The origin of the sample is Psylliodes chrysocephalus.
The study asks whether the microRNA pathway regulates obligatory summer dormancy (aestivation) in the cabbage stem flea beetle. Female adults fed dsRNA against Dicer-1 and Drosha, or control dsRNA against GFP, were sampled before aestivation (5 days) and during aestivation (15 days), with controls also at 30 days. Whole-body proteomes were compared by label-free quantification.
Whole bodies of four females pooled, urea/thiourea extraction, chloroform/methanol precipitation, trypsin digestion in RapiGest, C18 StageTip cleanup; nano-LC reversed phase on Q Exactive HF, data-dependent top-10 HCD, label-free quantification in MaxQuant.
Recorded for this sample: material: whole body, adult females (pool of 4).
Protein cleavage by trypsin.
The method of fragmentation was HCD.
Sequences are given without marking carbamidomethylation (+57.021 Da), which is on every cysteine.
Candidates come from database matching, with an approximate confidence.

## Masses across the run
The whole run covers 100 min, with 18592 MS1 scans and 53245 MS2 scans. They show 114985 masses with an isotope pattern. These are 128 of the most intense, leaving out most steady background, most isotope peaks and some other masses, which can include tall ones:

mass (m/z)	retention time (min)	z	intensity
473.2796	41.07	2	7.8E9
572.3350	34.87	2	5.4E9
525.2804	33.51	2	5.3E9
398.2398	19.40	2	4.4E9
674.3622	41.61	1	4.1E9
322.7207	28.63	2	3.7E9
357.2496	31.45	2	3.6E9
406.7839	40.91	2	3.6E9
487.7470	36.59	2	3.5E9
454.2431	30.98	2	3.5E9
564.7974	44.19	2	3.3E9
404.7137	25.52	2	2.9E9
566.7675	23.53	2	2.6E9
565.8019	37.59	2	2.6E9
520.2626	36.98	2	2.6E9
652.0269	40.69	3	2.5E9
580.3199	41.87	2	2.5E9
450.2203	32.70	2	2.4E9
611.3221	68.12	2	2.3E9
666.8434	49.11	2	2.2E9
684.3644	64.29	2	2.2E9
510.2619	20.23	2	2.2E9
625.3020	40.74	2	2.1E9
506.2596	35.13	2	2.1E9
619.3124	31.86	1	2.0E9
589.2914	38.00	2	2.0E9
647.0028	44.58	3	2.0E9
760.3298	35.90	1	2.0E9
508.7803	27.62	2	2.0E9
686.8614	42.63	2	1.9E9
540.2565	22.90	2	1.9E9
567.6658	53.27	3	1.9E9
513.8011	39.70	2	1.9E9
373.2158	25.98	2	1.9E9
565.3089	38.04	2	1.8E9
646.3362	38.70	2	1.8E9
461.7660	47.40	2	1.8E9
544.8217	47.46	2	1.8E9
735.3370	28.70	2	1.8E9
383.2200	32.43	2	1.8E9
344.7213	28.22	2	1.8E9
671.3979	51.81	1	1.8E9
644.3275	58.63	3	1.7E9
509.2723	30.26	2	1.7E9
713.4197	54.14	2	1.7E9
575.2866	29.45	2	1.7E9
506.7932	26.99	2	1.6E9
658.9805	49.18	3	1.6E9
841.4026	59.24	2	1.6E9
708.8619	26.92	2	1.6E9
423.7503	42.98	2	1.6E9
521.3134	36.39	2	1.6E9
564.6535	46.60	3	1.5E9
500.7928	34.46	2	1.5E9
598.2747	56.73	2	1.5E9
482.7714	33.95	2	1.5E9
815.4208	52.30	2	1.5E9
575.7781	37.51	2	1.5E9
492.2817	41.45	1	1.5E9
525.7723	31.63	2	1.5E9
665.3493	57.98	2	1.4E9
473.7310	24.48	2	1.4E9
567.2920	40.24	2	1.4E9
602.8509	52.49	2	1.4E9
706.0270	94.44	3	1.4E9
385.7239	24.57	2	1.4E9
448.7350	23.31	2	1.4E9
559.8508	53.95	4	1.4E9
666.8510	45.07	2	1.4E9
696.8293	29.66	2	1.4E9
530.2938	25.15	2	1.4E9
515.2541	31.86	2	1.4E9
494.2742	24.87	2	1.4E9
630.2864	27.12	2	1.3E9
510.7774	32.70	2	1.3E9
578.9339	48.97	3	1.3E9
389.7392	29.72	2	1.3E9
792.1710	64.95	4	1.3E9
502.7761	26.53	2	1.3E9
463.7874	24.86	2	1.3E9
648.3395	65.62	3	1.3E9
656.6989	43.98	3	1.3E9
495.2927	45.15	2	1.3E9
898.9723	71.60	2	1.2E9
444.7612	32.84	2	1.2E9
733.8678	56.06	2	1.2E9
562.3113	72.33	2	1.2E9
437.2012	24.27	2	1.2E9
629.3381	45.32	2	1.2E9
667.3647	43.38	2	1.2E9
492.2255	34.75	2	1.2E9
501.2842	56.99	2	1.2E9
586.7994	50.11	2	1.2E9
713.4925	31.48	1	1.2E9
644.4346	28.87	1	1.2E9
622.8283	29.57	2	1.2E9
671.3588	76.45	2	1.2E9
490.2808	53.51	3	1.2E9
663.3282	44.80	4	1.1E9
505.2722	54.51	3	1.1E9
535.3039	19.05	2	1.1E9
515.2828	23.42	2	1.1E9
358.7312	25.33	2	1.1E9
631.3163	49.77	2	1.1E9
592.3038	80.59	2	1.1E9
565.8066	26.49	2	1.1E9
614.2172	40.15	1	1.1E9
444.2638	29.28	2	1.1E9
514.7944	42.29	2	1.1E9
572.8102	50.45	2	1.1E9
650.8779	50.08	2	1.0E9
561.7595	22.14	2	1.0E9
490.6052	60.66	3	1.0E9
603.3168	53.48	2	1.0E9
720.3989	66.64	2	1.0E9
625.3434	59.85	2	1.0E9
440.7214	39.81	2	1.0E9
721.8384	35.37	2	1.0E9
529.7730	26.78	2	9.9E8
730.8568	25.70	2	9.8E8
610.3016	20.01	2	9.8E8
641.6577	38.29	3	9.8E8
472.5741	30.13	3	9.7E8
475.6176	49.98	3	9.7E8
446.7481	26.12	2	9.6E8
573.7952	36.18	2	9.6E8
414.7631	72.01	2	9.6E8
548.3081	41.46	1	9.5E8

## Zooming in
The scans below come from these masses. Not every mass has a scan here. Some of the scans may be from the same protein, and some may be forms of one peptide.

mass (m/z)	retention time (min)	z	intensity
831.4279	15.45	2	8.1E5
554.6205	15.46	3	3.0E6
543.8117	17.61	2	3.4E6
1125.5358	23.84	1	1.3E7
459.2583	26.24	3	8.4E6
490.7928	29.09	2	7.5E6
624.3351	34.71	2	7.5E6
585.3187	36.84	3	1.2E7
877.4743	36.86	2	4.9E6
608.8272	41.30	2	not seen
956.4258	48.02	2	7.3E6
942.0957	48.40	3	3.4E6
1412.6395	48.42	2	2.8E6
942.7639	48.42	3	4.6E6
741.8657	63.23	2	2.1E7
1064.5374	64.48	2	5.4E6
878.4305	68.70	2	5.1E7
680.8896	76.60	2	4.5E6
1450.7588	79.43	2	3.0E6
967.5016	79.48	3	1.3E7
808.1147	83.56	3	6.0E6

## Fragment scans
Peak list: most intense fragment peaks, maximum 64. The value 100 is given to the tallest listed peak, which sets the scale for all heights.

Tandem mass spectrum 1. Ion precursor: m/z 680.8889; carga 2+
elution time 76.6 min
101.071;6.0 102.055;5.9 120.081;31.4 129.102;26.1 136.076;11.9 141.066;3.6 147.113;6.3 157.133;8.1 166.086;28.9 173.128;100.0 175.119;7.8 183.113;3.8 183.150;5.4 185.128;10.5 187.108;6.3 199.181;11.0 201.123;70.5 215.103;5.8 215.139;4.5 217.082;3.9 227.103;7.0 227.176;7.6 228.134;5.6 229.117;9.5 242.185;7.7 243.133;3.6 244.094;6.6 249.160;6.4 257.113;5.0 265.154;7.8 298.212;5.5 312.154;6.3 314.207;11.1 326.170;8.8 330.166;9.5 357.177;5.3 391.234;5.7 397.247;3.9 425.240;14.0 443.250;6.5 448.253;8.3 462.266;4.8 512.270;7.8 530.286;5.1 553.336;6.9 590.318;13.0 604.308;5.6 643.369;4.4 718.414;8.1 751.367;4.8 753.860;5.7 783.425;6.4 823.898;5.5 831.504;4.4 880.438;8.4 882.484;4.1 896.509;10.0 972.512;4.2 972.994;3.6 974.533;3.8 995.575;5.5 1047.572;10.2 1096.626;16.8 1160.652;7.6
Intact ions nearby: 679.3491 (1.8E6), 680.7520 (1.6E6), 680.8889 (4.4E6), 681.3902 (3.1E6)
ID: SILSELKPIDVF
Estimated confidence: 0.99
Source protein: Inter-alpha-trypsin inhibitor heavy chain H4-like (PSYICH_LOCUS13142, A0A9P0D8H6)
Peaks accounted for: immonium E at 102.055; immonium F at 120.081; y1 at 166.086; a2 at 173.128; b2-H2O at 183.113; int. DV-CO at 187.108; int. IL-CO at 199.181; b2 at 201.123; int. DV at 215.103; int. EL-CO at 215.139; int. SE at 217.082; int. IL at 227.176; int. ID at 229.117; int. LK at 242.185; int. EL at 243.133; y2 at 265.154; int. LSE-H2O at 312.154; b3 at 314.207; int. PID at 326.170; int. LSE at 330.166; int. PIDV at 425.240; int. ILSE at 443.250; b5-H2O at 512.270; b5 at 530.286; y5 at 590.318; b6 at 643.369; y6 at 718.414; y7 at 831.504; y9 at 1047.572; b10 at 1096.626; y10 at 1160.652

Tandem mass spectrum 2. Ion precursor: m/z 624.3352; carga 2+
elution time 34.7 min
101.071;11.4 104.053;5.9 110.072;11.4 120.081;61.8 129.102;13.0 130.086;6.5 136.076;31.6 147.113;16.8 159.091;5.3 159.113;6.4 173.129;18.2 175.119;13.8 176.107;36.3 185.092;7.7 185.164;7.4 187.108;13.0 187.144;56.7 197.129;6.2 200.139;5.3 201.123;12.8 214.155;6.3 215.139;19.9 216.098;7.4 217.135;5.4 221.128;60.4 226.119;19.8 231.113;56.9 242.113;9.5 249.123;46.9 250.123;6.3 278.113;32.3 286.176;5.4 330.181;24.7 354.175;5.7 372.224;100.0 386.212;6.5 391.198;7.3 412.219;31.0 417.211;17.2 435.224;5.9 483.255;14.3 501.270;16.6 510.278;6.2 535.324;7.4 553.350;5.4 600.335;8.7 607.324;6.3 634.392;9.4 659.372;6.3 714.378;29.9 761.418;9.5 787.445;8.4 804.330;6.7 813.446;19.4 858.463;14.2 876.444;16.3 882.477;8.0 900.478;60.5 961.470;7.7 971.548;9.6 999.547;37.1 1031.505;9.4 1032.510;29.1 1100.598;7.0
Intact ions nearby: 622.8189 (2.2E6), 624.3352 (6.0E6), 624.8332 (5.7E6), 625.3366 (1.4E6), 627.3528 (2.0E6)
ID: FTVSVNVEPQK
Estimated confidence: 0.99
Source protein: Inter-alpha-trypsin inhibitor heavy chain H4-like (PSYICH_LOCUS13142, A0A9P0D8H6)
Peaks accounted for: immonium Q at 101.071; immonium F at 120.081; y1-H2O at 129.102; y1-NH3 at 130.086; y1 at 147.113; int. VS-CO at 159.113; int. TV-CO at 173.129; int. VS at 187.108; int. TV at 201.123; a2 at 221.128; int. PQ at 226.119; b2-H2O at 231.113; b2 at 249.123; int. VSV at 286.176; b3-H2O at 330.181; y3 at 372.224; b4-H2O at 417.211; b4 at 435.224; y4-H2O at 483.255; y4 at 501.270; y5 at 600.335; y6 at 714.378; y7 at 813.446; b8 at 876.444; y8 at 900.478; y9 at 999.547; y10 at 1100.598

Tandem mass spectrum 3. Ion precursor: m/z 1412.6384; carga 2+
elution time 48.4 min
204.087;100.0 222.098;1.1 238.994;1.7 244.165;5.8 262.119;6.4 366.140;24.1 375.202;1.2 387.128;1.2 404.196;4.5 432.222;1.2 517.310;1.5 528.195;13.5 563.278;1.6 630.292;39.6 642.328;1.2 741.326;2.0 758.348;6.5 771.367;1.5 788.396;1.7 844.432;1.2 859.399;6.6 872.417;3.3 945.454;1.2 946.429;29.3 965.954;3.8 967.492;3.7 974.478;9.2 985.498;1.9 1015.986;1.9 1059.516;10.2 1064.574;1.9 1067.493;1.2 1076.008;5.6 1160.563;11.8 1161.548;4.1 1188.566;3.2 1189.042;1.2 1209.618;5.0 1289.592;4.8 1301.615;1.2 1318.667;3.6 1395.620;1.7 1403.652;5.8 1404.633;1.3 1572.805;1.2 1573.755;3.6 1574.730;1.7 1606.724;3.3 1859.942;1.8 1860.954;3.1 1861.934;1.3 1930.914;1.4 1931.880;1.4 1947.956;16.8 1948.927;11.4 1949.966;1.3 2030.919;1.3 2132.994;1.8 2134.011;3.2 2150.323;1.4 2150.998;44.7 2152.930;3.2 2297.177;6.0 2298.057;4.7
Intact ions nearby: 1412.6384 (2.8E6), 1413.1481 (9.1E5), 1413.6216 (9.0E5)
ID: FNLGLNETISTQPECPK carrying about 876 Da of N-glycan of unsettled composition
Estimated confidence: 0.90
Source protein: Inter-alpha-trypsin inhibitor heavy chain H4-like (PSYICH_LOCUS13142, A0A9P0D8H6)
Peaks accounted for: oxonium HexNAc at 204.087; y2 at 244.165; b2 at 262.119; oxonium HexHexNAc at 366.140; b3 at 375.202; y3 at 404.196; b4 at 432.222; oxonium Hex2HexNAc at 528.195; y5 at 630.292; b6-NH3 at 642.328; y6-NH3 at 741.326; y6 at 758.348; b7-NH3 at 771.367; b7 at 788.396; y7 at 859.399; b8-NH3 at 872.417; y8 at 946.429; Y0 2+ at 974.478; b9-NH3 at 985.498; y9 at 1059.516; Y1 2+ at 1076.008; y10 at 1160.563; y11 at 1289.592; b12 at 1318.667; y12 at 1403.652; y14 at 1573.755; Y0 at 1947.956

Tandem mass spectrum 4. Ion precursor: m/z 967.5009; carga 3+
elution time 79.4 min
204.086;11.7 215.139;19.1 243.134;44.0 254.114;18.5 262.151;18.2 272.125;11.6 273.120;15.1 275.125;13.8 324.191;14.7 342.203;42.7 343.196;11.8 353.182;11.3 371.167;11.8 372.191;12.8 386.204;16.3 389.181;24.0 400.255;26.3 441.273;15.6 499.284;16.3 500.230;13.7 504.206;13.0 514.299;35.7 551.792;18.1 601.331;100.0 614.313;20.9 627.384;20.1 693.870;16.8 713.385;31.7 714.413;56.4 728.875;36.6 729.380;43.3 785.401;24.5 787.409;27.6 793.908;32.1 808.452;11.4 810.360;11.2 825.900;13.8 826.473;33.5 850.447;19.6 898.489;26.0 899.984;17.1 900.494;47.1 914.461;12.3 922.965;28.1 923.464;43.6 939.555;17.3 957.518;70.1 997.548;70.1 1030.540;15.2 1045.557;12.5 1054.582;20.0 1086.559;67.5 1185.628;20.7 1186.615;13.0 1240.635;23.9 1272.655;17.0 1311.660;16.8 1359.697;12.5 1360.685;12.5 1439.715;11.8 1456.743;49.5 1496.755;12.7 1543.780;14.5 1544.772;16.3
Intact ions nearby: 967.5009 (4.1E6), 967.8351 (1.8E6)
ID: ELVVSGQIIDPGFSPSSVEGWSINGPVK isolated at M+2
Estimated confidence: 0.99
Source protein: Inter-alpha-trypsin inhibitor heavy chain H4-like (PSYICH_LOCUS13142, A0A9P0D8H6)
Peaks accounted for: a2 at 215.139; b2 at 243.134; int. SPS-H2O at 254.114; int. SPS at 272.125; int. SGQ at 273.120; b3-H2O at 324.191; b3 at 342.203; int. VVSG at 343.196; int. VSGQ at 372.191; int. SGQI at 386.204; int. PGFS at 389.181; y4 at 400.255; b4 at 441.273; y5 at 514.299; y6 at 627.384; b7 at 713.385; y7 at 714.413; y14 2+ at 728.875; y14 2+ isotope at 729.380; b8-H2O at 808.452; b8 at 826.473; y8 at 900.494; y18-NH3 2+ at 914.461; y18 2+ at 922.965; y18 2+ isotope at 923.464; b9 at 939.555; y9 at 957.518; b10 at 1054.582; y10 at 1086.559; y11 at 1185.628; y12 at 1272.655; y13 at 1359.697; y14-NH3 at 1439.715; y14 at 1456.743; y15 at 1543.780; y15 isotope at 1544.772

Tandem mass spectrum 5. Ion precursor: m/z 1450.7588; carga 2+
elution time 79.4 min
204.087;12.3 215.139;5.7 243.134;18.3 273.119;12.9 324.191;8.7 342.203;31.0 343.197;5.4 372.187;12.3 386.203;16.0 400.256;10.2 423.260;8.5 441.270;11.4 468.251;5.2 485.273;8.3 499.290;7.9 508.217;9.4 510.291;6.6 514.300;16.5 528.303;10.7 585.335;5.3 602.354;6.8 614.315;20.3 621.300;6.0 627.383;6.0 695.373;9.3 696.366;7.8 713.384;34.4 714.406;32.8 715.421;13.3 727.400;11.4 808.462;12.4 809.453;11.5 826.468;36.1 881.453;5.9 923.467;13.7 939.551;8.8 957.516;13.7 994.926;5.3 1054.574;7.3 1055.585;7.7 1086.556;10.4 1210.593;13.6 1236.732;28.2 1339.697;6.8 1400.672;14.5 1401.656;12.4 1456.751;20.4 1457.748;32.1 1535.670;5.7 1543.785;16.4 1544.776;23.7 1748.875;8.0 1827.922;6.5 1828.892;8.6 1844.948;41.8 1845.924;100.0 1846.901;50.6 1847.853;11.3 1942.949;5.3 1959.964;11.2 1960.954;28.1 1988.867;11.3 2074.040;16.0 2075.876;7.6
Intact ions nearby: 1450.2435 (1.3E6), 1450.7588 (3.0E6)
ID: ELVVSGQIIDPGFSPSSVEGWSINGPVK isolated at M+2
Estimated confidence: 0.99
Source protein: Inter-alpha-trypsin inhibitor heavy chain H4-like (PSYICH_LOCUS13142, A0A9P0D8H6)
Peaks accounted for: a2 at 215.139; b2 at 243.134; int. SGQ at 273.119; b3-H2O at 324.191; b3 at 342.203; int. VVSG at 343.197; int. VSGQ at 372.187; int. SGQI at 386.203; y4 at 400.256; b4-H2O at 423.260; b4 at 441.270; b5-H2O at 510.291; y5 at 514.300; b5 at 528.303; y6 at 627.383; b7-H2O at 695.373; b7 at 713.384; b8-H2O at 808.462; b8 at 826.468; b9 at 939.551; y9 at 957.516; b10 at 1054.574; b10 isotope at 1055.585; y10 at 1086.556; y14 at 1456.751; y14 isotope at 1457.748; y15 at 1543.785; y15 isotope at 1544.776; y19 at 1959.964; y19 isotope at 1960.954

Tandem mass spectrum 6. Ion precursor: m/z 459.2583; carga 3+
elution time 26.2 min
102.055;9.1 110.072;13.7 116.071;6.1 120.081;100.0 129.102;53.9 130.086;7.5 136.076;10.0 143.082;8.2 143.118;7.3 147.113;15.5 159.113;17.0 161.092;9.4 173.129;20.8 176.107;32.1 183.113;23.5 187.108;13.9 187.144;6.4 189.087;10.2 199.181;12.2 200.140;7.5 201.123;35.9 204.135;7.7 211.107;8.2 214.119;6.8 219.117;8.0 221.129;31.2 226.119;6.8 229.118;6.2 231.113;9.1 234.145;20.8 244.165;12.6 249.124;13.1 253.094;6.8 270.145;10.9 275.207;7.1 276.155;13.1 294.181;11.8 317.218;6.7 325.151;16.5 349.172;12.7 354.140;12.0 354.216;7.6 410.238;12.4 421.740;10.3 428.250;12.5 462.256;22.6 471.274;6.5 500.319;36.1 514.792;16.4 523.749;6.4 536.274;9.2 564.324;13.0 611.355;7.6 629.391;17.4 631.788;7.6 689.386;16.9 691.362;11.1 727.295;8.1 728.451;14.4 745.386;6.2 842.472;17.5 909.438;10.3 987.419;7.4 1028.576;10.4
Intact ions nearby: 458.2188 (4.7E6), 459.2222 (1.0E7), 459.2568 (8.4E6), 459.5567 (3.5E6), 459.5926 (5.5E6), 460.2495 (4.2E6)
Compared with scan 2, the neutral mass is about 128.10 Da heavier. Shared peaks include scan 2's b2 and y1. Shifted by that mass: scan 2's y3 to 500.319 (y4 here), y6 to 842.472 (y7 here), y8 to 1028.576 (y9 here).
ID: FTVSVNVEPQKK
Estimated confidence: 0.99
Source protein: Inter-alpha-trypsin inhibitor heavy chain H4-like (PSYICH_LOCUS13142, A0A9P0D8H6)
Peaks accounted for: immonium E at 102.055; immonium F at 120.081; y1-H2O at 129.102; y1-NH3 at 130.086; y1 at 147.113; a2 at 221.129; b2-H2O at 231.113; b2 at 249.124; y2 at 275.207; int. PQK at 354.216; y11 3+ at 410.238; y7 2+ at 421.740; y8 2+ at 471.274; y4 at 500.319; y9 2+ at 514.792; y10 2+ at 564.324; y5-H2O at 611.355; y7 at 842.472; y9 at 1028.576

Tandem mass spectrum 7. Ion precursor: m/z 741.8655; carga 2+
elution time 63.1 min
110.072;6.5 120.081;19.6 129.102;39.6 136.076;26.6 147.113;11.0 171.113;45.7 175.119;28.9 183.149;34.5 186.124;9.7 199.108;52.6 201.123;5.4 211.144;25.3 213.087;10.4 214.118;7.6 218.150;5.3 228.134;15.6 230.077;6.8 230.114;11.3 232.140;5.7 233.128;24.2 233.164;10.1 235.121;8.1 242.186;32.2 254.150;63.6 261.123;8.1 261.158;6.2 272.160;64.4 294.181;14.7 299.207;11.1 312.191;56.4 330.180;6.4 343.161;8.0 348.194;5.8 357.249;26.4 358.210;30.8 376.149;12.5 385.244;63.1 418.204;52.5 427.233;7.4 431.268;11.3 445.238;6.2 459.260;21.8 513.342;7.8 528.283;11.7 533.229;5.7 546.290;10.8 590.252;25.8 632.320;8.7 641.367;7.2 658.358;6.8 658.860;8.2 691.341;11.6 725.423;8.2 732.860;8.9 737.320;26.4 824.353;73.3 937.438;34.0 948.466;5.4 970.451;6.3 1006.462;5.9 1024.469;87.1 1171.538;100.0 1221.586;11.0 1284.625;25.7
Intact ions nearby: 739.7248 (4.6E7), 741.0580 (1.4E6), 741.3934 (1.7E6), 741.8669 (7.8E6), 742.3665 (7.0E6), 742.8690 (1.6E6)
ID: TPIFSLSFGDGADR
Estimated confidence: 0.99
Source protein: Inter-alpha-trypsin inhibitor heavy chain H4-like (PSYICH_LOCUS13142, A0A9P0D8H6)
Peaks accounted for: immonium F at 120.081; a2 at 171.113; y1 at 175.119; int. PI-CO at 183.149; b2 at 199.108; int. SL at 201.123; int. PI at 211.144; int. GDG at 230.077; int. IF-CO at 233.164; int. IF at 261.158; b3-H2O at 294.181; b3 at 312.191; int. IFS-H2O at 330.180; int. IFS at 348.194; int. PIF at 358.210; y4 at 418.204; a4 at 431.268; b4 at 459.260; b5-H2O at 528.283; y5 at 533.229; b5 at 546.290; y6 at 590.252; b6-H2O at 641.367; y13 2+ at 691.341; parent-H2O 2+ at 732.860; y7 at 737.320; y8 at 824.353; y9 at 937.438; y10-H2O at 1006.462; y10 at 1024.469; y11 at 1171.538; y12 at 1284.625

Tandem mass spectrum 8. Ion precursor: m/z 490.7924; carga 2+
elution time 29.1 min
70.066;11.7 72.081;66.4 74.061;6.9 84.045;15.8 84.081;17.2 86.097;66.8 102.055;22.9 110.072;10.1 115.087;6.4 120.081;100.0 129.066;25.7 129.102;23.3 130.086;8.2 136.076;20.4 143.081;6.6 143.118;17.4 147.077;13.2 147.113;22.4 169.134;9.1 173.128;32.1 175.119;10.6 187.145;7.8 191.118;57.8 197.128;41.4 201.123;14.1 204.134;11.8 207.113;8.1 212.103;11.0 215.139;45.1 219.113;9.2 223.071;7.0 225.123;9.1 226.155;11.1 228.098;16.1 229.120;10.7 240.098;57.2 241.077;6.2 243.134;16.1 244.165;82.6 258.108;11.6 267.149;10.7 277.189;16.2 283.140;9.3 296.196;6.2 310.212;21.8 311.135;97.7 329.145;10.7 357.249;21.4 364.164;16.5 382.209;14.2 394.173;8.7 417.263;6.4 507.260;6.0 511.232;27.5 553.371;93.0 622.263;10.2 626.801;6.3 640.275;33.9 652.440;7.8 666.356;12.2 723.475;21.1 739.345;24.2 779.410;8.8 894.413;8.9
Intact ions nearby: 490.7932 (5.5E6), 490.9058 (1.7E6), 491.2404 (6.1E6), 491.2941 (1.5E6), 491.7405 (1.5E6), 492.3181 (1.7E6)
ID: EQAVPVLPK
Estimated confidence: 0.99
Source protein: Inter-alpha-trypsin inhibitor heavy chain H4-like (PSYICH_LOCUS13142, A0A9P0D8H6)
Peaks accounted for: immonium P at 70.066; immonium V at 72.081; immonium E-H2O at 84.045; immonium K-NH3 at 84.081; immonium L/I at 86.097; a1 at 102.055; y1-H2O at 129.102; y1-NH3 at 130.086; y1 at 147.113; int. VP-CO at 169.134; int. VP at 197.128; y2-H2O at 226.155; b2-H2O at 240.098; y2 at 244.165; b2 at 258.108; y5 2+ at 277.189; int. VPV at 296.196; int. PVL at 310.212; b3-H2O at 311.135; b3 at 329.145; y3 at 357.249; b5-H2O at 507.260; y5 at 553.371; y6 at 652.440; y7 at 723.475

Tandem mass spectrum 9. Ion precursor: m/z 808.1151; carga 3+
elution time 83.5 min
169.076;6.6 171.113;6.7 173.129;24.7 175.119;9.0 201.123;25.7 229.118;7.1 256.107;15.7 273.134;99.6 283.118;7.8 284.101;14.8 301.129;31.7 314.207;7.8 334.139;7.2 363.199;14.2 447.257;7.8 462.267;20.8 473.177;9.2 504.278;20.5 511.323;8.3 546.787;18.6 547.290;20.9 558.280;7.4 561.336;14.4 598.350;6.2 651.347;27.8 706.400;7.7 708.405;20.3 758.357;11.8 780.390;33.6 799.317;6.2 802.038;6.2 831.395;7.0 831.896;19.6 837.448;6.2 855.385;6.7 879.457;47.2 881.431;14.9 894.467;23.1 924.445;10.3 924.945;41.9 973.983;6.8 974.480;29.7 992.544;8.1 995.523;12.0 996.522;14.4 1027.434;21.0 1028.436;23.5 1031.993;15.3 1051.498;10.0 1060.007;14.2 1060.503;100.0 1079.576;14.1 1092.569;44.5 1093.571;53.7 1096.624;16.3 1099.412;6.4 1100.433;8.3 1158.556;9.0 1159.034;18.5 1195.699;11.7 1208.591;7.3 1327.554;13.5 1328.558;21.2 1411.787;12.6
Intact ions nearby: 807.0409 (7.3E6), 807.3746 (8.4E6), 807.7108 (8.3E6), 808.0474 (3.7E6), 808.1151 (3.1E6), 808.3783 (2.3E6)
ID: SILSELKPIDVFSIVEFGSNVK isolated at M+1
Estimated confidence: 0.99
Source protein: Inter-alpha-trypsin inhibitor heavy chain H4-like (PSYICH_LOCUS13142, A0A9P0D8H6)
Peaks accounted for: a2 at 173.129; b2 at 201.123; b3 at 314.207; int. EFG at 334.139; y4 at 447.257; y5 at 504.278; b11 2+ at 598.350; y6 at 651.347; b13-H2O 2+ at 706.400; y7 at 780.390; y8 at 879.457; y9 at 992.544; y10 at 1079.576; b10 at 1096.624; b11 at 1195.699; b13-H2O at 1411.787

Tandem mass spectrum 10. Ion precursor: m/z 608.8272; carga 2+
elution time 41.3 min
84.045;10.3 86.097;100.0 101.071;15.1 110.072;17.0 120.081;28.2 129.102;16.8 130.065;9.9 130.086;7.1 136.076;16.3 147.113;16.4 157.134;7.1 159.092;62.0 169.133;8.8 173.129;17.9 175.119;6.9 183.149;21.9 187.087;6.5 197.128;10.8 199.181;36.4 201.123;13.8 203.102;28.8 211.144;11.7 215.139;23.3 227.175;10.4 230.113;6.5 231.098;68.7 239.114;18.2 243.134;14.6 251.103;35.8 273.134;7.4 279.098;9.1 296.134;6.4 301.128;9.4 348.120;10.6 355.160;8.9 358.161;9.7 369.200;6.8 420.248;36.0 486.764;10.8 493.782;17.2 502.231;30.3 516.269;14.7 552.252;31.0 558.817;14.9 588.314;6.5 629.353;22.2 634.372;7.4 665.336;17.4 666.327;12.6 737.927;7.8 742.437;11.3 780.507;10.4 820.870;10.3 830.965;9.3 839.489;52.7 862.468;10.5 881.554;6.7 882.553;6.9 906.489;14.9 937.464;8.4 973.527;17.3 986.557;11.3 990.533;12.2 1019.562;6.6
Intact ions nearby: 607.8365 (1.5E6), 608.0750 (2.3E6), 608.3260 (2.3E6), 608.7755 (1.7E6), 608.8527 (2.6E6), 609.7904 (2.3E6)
ID: TEFPILFHGR
Estimated confidence: 0.99
Source protein: Inter-alpha-trypsin inhibitor heavy chain H4-like (PSYICH_LOCUS13142, A0A9P0D8H6)
Peaks accounted for: immonium E-H2O at 84.045; immonium L/I at 86.097; immonium H at 110.072; immonium F at 120.081; y1 at 175.119; a2 at 203.102; b2 at 231.098; y3 at 369.200; y7 2+ at 420.248; y8 2+ at 493.782; y4 at 516.269; y5 at 629.353; y6 at 742.437; y7 at 839.489; y8 at 986.557

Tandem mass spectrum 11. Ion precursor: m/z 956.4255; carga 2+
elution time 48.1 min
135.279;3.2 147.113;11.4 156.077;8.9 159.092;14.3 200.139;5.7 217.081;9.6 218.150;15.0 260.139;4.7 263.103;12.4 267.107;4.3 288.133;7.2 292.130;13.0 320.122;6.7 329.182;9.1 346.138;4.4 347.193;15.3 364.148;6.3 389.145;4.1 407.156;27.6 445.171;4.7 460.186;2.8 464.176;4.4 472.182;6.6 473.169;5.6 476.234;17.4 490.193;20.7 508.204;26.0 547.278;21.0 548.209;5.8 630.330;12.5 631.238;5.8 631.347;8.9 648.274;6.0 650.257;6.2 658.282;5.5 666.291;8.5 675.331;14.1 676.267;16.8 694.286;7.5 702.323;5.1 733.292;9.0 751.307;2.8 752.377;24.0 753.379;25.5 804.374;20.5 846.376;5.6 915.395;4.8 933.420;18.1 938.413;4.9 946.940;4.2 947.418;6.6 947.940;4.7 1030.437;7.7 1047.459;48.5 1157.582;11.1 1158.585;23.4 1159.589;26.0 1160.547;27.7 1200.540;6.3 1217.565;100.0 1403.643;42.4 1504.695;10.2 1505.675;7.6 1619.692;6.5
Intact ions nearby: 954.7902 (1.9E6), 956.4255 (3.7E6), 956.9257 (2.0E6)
ID: SGFDTWGLNEEQAEEAK isolated at M+1
Estimated confidence: 0.99
Source protein: Inter-alpha-trypsin inhibitor heavy chain H4-like (PSYICH_LOCUS13142, A0A9P0D8H6)
Peaks accounted for: y1 at 147.113; immonium W at 159.092; y2-H2O at 200.139; int. DT at 217.081; y2 at 218.150; int. TW-CO at 260.139; int. FD at 263.103; int. TW at 288.133; b3 at 292.130; int. GFD at 320.122; y3-H2O at 329.182; int. FDT-H2O at 346.138; y3 at 347.193; int. FDT at 364.148; b4-H2O at 389.145; b4 at 407.156; int. DTWG at 460.186; y4 at 476.234; b5-H2O at 490.193; b5 at 508.204; y5 at 547.278; a6 at 666.291; y6 at 675.331; b6-H2O at 676.267; b6 at 694.286; y12 2+ at 702.323; b7-H2O at 733.292; b7 at 751.307; y7 at 804.374; b8-H2O at 846.376; y8-H2O at 915.395; y8 at 933.420; parent-NH3 2+ at 947.418; y9-NH3 at 1030.437; y9 at 1047.459; y10 at 1160.547; y11-NH3 at 1200.540; y11 at 1217.565; y12 at 1403.643; y13 at 1504.695

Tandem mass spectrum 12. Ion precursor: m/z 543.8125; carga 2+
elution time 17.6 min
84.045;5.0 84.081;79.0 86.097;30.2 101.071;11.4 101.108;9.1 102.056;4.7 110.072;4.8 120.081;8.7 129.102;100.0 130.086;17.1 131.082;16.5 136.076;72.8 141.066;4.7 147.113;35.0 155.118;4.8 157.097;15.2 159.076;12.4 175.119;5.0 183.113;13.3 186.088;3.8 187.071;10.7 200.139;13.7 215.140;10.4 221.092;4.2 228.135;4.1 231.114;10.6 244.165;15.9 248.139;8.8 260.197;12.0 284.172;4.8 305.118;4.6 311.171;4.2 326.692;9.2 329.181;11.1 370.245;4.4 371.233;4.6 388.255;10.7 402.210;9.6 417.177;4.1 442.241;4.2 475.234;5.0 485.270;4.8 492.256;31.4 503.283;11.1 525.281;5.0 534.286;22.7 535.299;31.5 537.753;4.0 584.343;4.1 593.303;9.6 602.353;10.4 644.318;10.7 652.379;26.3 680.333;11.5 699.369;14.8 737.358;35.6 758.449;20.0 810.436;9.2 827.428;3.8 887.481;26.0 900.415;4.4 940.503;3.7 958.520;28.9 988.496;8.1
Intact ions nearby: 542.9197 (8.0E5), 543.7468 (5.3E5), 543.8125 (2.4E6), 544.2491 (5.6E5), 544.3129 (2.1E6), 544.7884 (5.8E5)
ID: KAEGVVDQLK
Estimated confidence: 0.99
Source protein: Inter-alpha-trypsin inhibitor heavy chain H4-like (PSYICH_LOCUS13142, A0A9P0D8H6)
Peaks accounted for: immonium E-H2O at 84.045; immonium K-NH3 at 84.081; immonium L/I at 86.097; immonium Q at 101.071; a1 at 101.108; immonium E at 102.056; y1-H2O at 129.102; y1-NH3 at 130.086; y1 at 147.113; b2-NH3 at 183.113; b2 at 200.139; y2 at 260.197; b3-H2O at 311.171; b3 at 329.181; y3-H2O at 370.245; y3-NH3 at 371.233; y3 at 388.255; b5 at 485.270; y4 at 503.283; parent-NH3 2+ at 535.299; b6 at 584.343; y5 at 602.353; b7 at 699.369; y7 at 758.449; b8 at 827.428; y8 at 887.481; b9 at 940.503; y9 at 958.520

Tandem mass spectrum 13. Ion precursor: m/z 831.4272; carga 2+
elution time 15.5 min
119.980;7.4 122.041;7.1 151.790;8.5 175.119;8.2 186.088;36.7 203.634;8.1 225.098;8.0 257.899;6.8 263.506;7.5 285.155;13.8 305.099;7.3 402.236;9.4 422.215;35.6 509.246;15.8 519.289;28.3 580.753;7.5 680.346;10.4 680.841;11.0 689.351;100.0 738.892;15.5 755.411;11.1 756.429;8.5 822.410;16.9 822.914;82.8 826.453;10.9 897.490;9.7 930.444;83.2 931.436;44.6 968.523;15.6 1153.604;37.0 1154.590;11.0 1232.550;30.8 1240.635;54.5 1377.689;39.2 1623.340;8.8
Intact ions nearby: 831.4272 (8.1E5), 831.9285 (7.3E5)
ID: NAVHSGQAAAHVSVSAR
Estimated confidence: 0.99
Source protein: Inter-alpha-trypsin inhibitor heavy chain H4-like (PSYICH_LOCUS13142, A0A9P0D8H6)
Peaks accounted for: y1 at 175.119; b2 at 186.088; int. HS at 225.098; b3 at 285.155; b4 at 422.215; b5 at 509.246; y5 at 519.289; y14-H2O 2+ at 680.346; y14-NH3 2+ at 680.841; y14 2+ at 689.351; y15 2+ at 738.892; y7 at 755.411; parent-H2O 2+ at 822.410; parent-NH3 2+ at 822.914; y8 at 826.453; y9 at 897.490; y10 at 968.523; y12 at 1153.604; y13 at 1240.635; y14 at 1377.689

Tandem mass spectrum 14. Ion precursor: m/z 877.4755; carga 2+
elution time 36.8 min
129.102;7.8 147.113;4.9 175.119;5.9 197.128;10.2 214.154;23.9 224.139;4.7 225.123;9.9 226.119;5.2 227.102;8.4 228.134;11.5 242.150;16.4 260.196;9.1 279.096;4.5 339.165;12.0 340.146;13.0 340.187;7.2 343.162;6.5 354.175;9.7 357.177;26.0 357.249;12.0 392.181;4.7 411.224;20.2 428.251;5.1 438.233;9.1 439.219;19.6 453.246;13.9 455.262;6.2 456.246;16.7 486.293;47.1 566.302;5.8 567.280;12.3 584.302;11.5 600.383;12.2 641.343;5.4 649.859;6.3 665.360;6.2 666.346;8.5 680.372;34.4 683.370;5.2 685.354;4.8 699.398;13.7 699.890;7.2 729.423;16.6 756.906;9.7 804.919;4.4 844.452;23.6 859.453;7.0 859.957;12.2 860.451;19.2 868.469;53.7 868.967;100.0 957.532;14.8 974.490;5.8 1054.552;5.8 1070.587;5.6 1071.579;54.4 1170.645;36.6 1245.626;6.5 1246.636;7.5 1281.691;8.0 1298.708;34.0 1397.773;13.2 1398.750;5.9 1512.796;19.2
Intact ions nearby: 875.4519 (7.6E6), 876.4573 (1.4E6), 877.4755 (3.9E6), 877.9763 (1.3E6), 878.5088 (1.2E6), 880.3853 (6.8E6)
ID: QLDVQVNIDESRPLK
Estimated confidence: 0.99
Source protein: Inter-alpha-trypsin inhibitor heavy chain H4-like (PSYICH_LOCUS13142, A0A9P0D8H6)
Peaks accounted for: y1-H2O at 129.102; y1 at 147.113; a2 at 214.154; b2-H2O at 224.139; b2-NH3 at 225.123; int. VQ at 228.134; b2 at 242.150; y2 at 260.196; b3-H2O at 339.165; b3-NH3 at 340.146; int. DVQ at 343.162; b3 at 357.177; y3 at 357.249; a4 at 428.251; b4-H2O at 438.233; b4-NH3 at 439.219; int. QVNI at 455.262; b4 at 456.246; b5-NH3 at 567.280; b5 at 584.302; y5 at 600.383; y11-NH3 2+ at 641.343; y11 2+ at 649.859; b6-H2O at 665.360; b6-NH3 at 666.346; b6 at 683.370; y12 2+ at 699.398; y6 at 729.423; y13 2+ at 756.906; y7 at 844.452; parent-H2O 2+ at 868.469; parent-NH3 2+ at 868.967; y8 at 957.532; y9-NH3 at 1054.552; y9 at 1071.579; y10 at 1170.645; y11-NH3 at 1281.691; y11 at 1298.708; y12 at 1397.773; y13 at 1512.796

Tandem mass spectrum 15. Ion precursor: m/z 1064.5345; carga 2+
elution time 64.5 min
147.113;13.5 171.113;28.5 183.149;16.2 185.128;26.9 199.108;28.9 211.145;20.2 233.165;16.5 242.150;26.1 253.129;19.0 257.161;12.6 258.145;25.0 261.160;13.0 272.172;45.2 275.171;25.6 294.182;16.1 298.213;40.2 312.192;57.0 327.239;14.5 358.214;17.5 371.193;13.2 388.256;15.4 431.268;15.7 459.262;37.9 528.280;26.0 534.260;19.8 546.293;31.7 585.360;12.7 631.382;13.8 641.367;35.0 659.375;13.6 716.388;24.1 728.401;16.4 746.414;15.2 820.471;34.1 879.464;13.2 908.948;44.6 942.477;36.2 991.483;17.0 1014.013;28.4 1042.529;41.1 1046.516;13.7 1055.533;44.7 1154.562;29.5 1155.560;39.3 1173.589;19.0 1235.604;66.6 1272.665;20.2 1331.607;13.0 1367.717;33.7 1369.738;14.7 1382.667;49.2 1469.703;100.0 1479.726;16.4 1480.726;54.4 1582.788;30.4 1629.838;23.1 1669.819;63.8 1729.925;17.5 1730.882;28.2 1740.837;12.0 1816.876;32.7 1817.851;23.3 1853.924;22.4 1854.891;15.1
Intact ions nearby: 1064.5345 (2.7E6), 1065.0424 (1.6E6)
Relative to scan 7, this peptide measures about 645.34 Da heavier. Shared peaks include scan 7's b2, b3, b4 and b5. Moved by the same mass: scan 7's y1 to 820.471 (y6 here), y6 to 1235.604 (y11 here), y7 to 1382.667 (y12 here), y8 to 1469.703 (y13 here), y9 to 1582.788 (y14 here).
ID: TPIFSLSFGDGADREFLQK
Estimated confidence: 0.99
Source protein: Inter-alpha-trypsin inhibitor heavy chain H4-like (PSYICH_LOCUS13142, A0A9P0D8H6)
Peaks accounted for: y1 at 147.113; a2 at 171.113; int. PI-CO at 183.149; b2 at 199.108; int. PI at 211.145; int. IF-CO at 233.165; int. LQ at 242.150; y2-H2O at 257.161; y2-NH3 at 258.145; int. IF at 261.160; y2 at 275.171; b3-H2O at 294.182; b3 at 312.192; int. PIF at 358.214; y3 at 388.256; a4 at 431.268; b4 at 459.262; b5-H2O at 528.280; b5 at 546.293; a6 at 631.382; b6-H2O at 641.367; b6 at 659.375; b7-H2O at 728.401; b7 at 746.414; y6 at 820.471; y16 2+ at 908.948; b18 2+ at 991.483; y18 2+ at 1014.013; parent-H2O 2+ at 1055.533; y11 at 1235.604; y12 at 1382.667; y13 at 1469.703; y14 at 1582.788; y15 at 1669.819; b16 at 1740.837; y16 at 1816.876; b17 at 1853.924

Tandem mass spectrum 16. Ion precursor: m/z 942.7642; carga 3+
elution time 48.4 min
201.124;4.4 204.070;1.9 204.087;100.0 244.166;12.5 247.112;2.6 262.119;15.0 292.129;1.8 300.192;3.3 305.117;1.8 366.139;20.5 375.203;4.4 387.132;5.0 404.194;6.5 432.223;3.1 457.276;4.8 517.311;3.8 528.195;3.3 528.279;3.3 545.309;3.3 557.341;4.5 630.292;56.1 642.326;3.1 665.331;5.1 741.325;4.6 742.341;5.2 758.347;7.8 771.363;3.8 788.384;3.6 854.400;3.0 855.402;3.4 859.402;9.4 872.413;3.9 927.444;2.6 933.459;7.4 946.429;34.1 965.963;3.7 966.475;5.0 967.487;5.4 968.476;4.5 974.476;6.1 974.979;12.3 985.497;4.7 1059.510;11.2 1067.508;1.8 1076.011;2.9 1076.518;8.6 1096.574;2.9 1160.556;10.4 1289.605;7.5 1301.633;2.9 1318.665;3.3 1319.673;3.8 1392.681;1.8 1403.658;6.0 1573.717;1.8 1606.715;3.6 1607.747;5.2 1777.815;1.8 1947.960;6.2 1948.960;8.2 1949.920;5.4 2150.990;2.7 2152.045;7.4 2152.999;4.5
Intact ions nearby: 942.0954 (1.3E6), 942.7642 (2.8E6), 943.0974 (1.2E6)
ID: FNLGLNETISTQPECPK with an N-glycan of about 876 Da, composition not settled, taking the precursor as the M+2 isotope peak
Estimated confidence: 0.90
Source protein: Inter-alpha-trypsin inhibitor heavy chain H4-like (PSYICH_LOCUS13142, A0A9P0D8H6)
Peaks accounted for: int. IS at 201.124; oxonium HexNAc at 204.087; y2 at 244.166; b2 at 262.119; oxonium HexHexNAc at 366.139; b3 at 375.203; int. PEC at 387.132; y3 at 404.194; b4 at 432.223; a5 at 517.311; oxonium Hex2HexNAc at 528.195; b5-NH3 at 528.279; b5 at 545.309; y5 at 630.292; b6-NH3 at 642.326; y6-NH3 at 741.325; y6 at 758.347; b7-NH3 at 771.363; b7 at 788.384; y7 at 859.402; b8-NH3 at 872.413; y8 at 946.429; Y0 2+ at 974.476; Y0 2+ isotope at 974.979; b9-NH3 at 985.497; y9 at 1059.510; Y1 2+ at 1076.011; y10 at 1160.556; y11 at 1289.605; b12-NH3 at 1301.633; b12 at 1318.665; b12 isotope at 1319.673; y12 at 1403.658; Y0 at 1947.960; Y0 isotope at 1948.960

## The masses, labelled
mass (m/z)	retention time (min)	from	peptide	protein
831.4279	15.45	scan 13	NAVHSGQAAAHVSVSAR	Inter-alpha-trypsin inhibitor heavy chain H4-like (A0A9P0D8H6)
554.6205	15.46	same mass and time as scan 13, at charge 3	NAVHSGQAAAHVSVSAR	Inter-alpha-trypsin inhibitor heavy chain H4-like (A0A9P0D8H6)
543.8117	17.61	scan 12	KAEGVVDQLK	Inter-alpha-trypsin inhibitor heavy chain H4-like (A0A9P0D8H6)
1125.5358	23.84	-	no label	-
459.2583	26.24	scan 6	FTVSVNVEPQKK	Inter-alpha-trypsin inhibitor heavy chain H4-like (A0A9P0D8H6)
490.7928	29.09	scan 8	EQAVPVLPK	Inter-alpha-trypsin inhibitor heavy chain H4-like (A0A9P0D8H6)
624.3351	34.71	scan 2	FTVSVNVEPQK	Inter-alpha-trypsin inhibitor heavy chain H4-like (A0A9P0D8H6)
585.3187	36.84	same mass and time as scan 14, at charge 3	QLDVQVNIDESRPLK	Inter-alpha-trypsin inhibitor heavy chain H4-like (A0A9P0D8H6)
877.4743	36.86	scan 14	QLDVQVNIDESRPLK	Inter-alpha-trypsin inhibitor heavy chain H4-like (A0A9P0D8H6)
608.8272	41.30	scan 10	TEFPILFHGR	Inter-alpha-trypsin inhibitor heavy chain H4-like (A0A9P0D8H6)
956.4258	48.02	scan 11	SGFDTWGLNEEQAEEAK isolated at M+1	Inter-alpha-trypsin inhibitor heavy chain H4-like (A0A9P0D8H6)
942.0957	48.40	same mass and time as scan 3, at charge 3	FNLGLNETISTQPECPK carrying about 876 Da of N-glycan of unsettled composition	Inter-alpha-trypsin inhibitor heavy chain H4-like (A0A9P0D8H6)
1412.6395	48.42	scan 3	FNLGLNETISTQPECPK, glycosylated (about 876 Da of glycan, composition uncertain)	Inter-alpha-trypsin inhibitor heavy chain H4-like (A0A9P0D8H6)
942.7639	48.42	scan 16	FNLGLNETISTQPECPK, glycosylated (about 876 Da of glycan, composition uncertain), taking the precursor as the M+2 isotope peak	Inter-alpha-trypsin inhibitor heavy chain H4-like (A0A9P0D8H6)
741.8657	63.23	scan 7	TPIFSLSFGDGADR	Inter-alpha-trypsin inhibitor heavy chain H4-like (A0A9P0D8H6)
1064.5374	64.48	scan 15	TPIFSLSFGDGADREFLQK	Inter-alpha-trypsin inhibitor heavy chain H4-like (A0A9P0D8H6)
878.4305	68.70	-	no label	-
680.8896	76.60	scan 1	SILSELKPIDVF	Inter-alpha-trypsin inhibitor heavy chain H4-like (A0A9P0D8H6)
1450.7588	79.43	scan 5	ELVVSGQIIDPGFSPSSVEGWSINGPVK isolated at M+2	Inter-alpha-trypsin inhibitor heavy chain H4-like (A0A9P0D8H6)
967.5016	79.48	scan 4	ELVVSGQIIDPGFSPSSVEGWSINGPVK isolated at M+2	Inter-alpha-trypsin inhibitor heavy chain H4-like (A0A9P0D8H6)
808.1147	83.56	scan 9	SILSELKPIDVFSIVEFGSNVK isolated at M+1	Inter-alpha-trypsin inhibitor heavy chain H4-like (A0A9P0D8H6)

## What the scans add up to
- Scans 1, 2, 3, 4, 5, 6, 7, 8, 9, 10, 11, 12, 13, 14, 15 and 16: 14 peptides of Inter-alpha-trypsin inhibitor heavy chain H4-like (PSYICH_LOCUS13142, A0A9P0D8H6). These scans cover residues 49-57, 130-146, 151-162, 194-208, 334-355, 368-384, 404-413, 474-492, 543-580 and 804-820 of its 865 residues.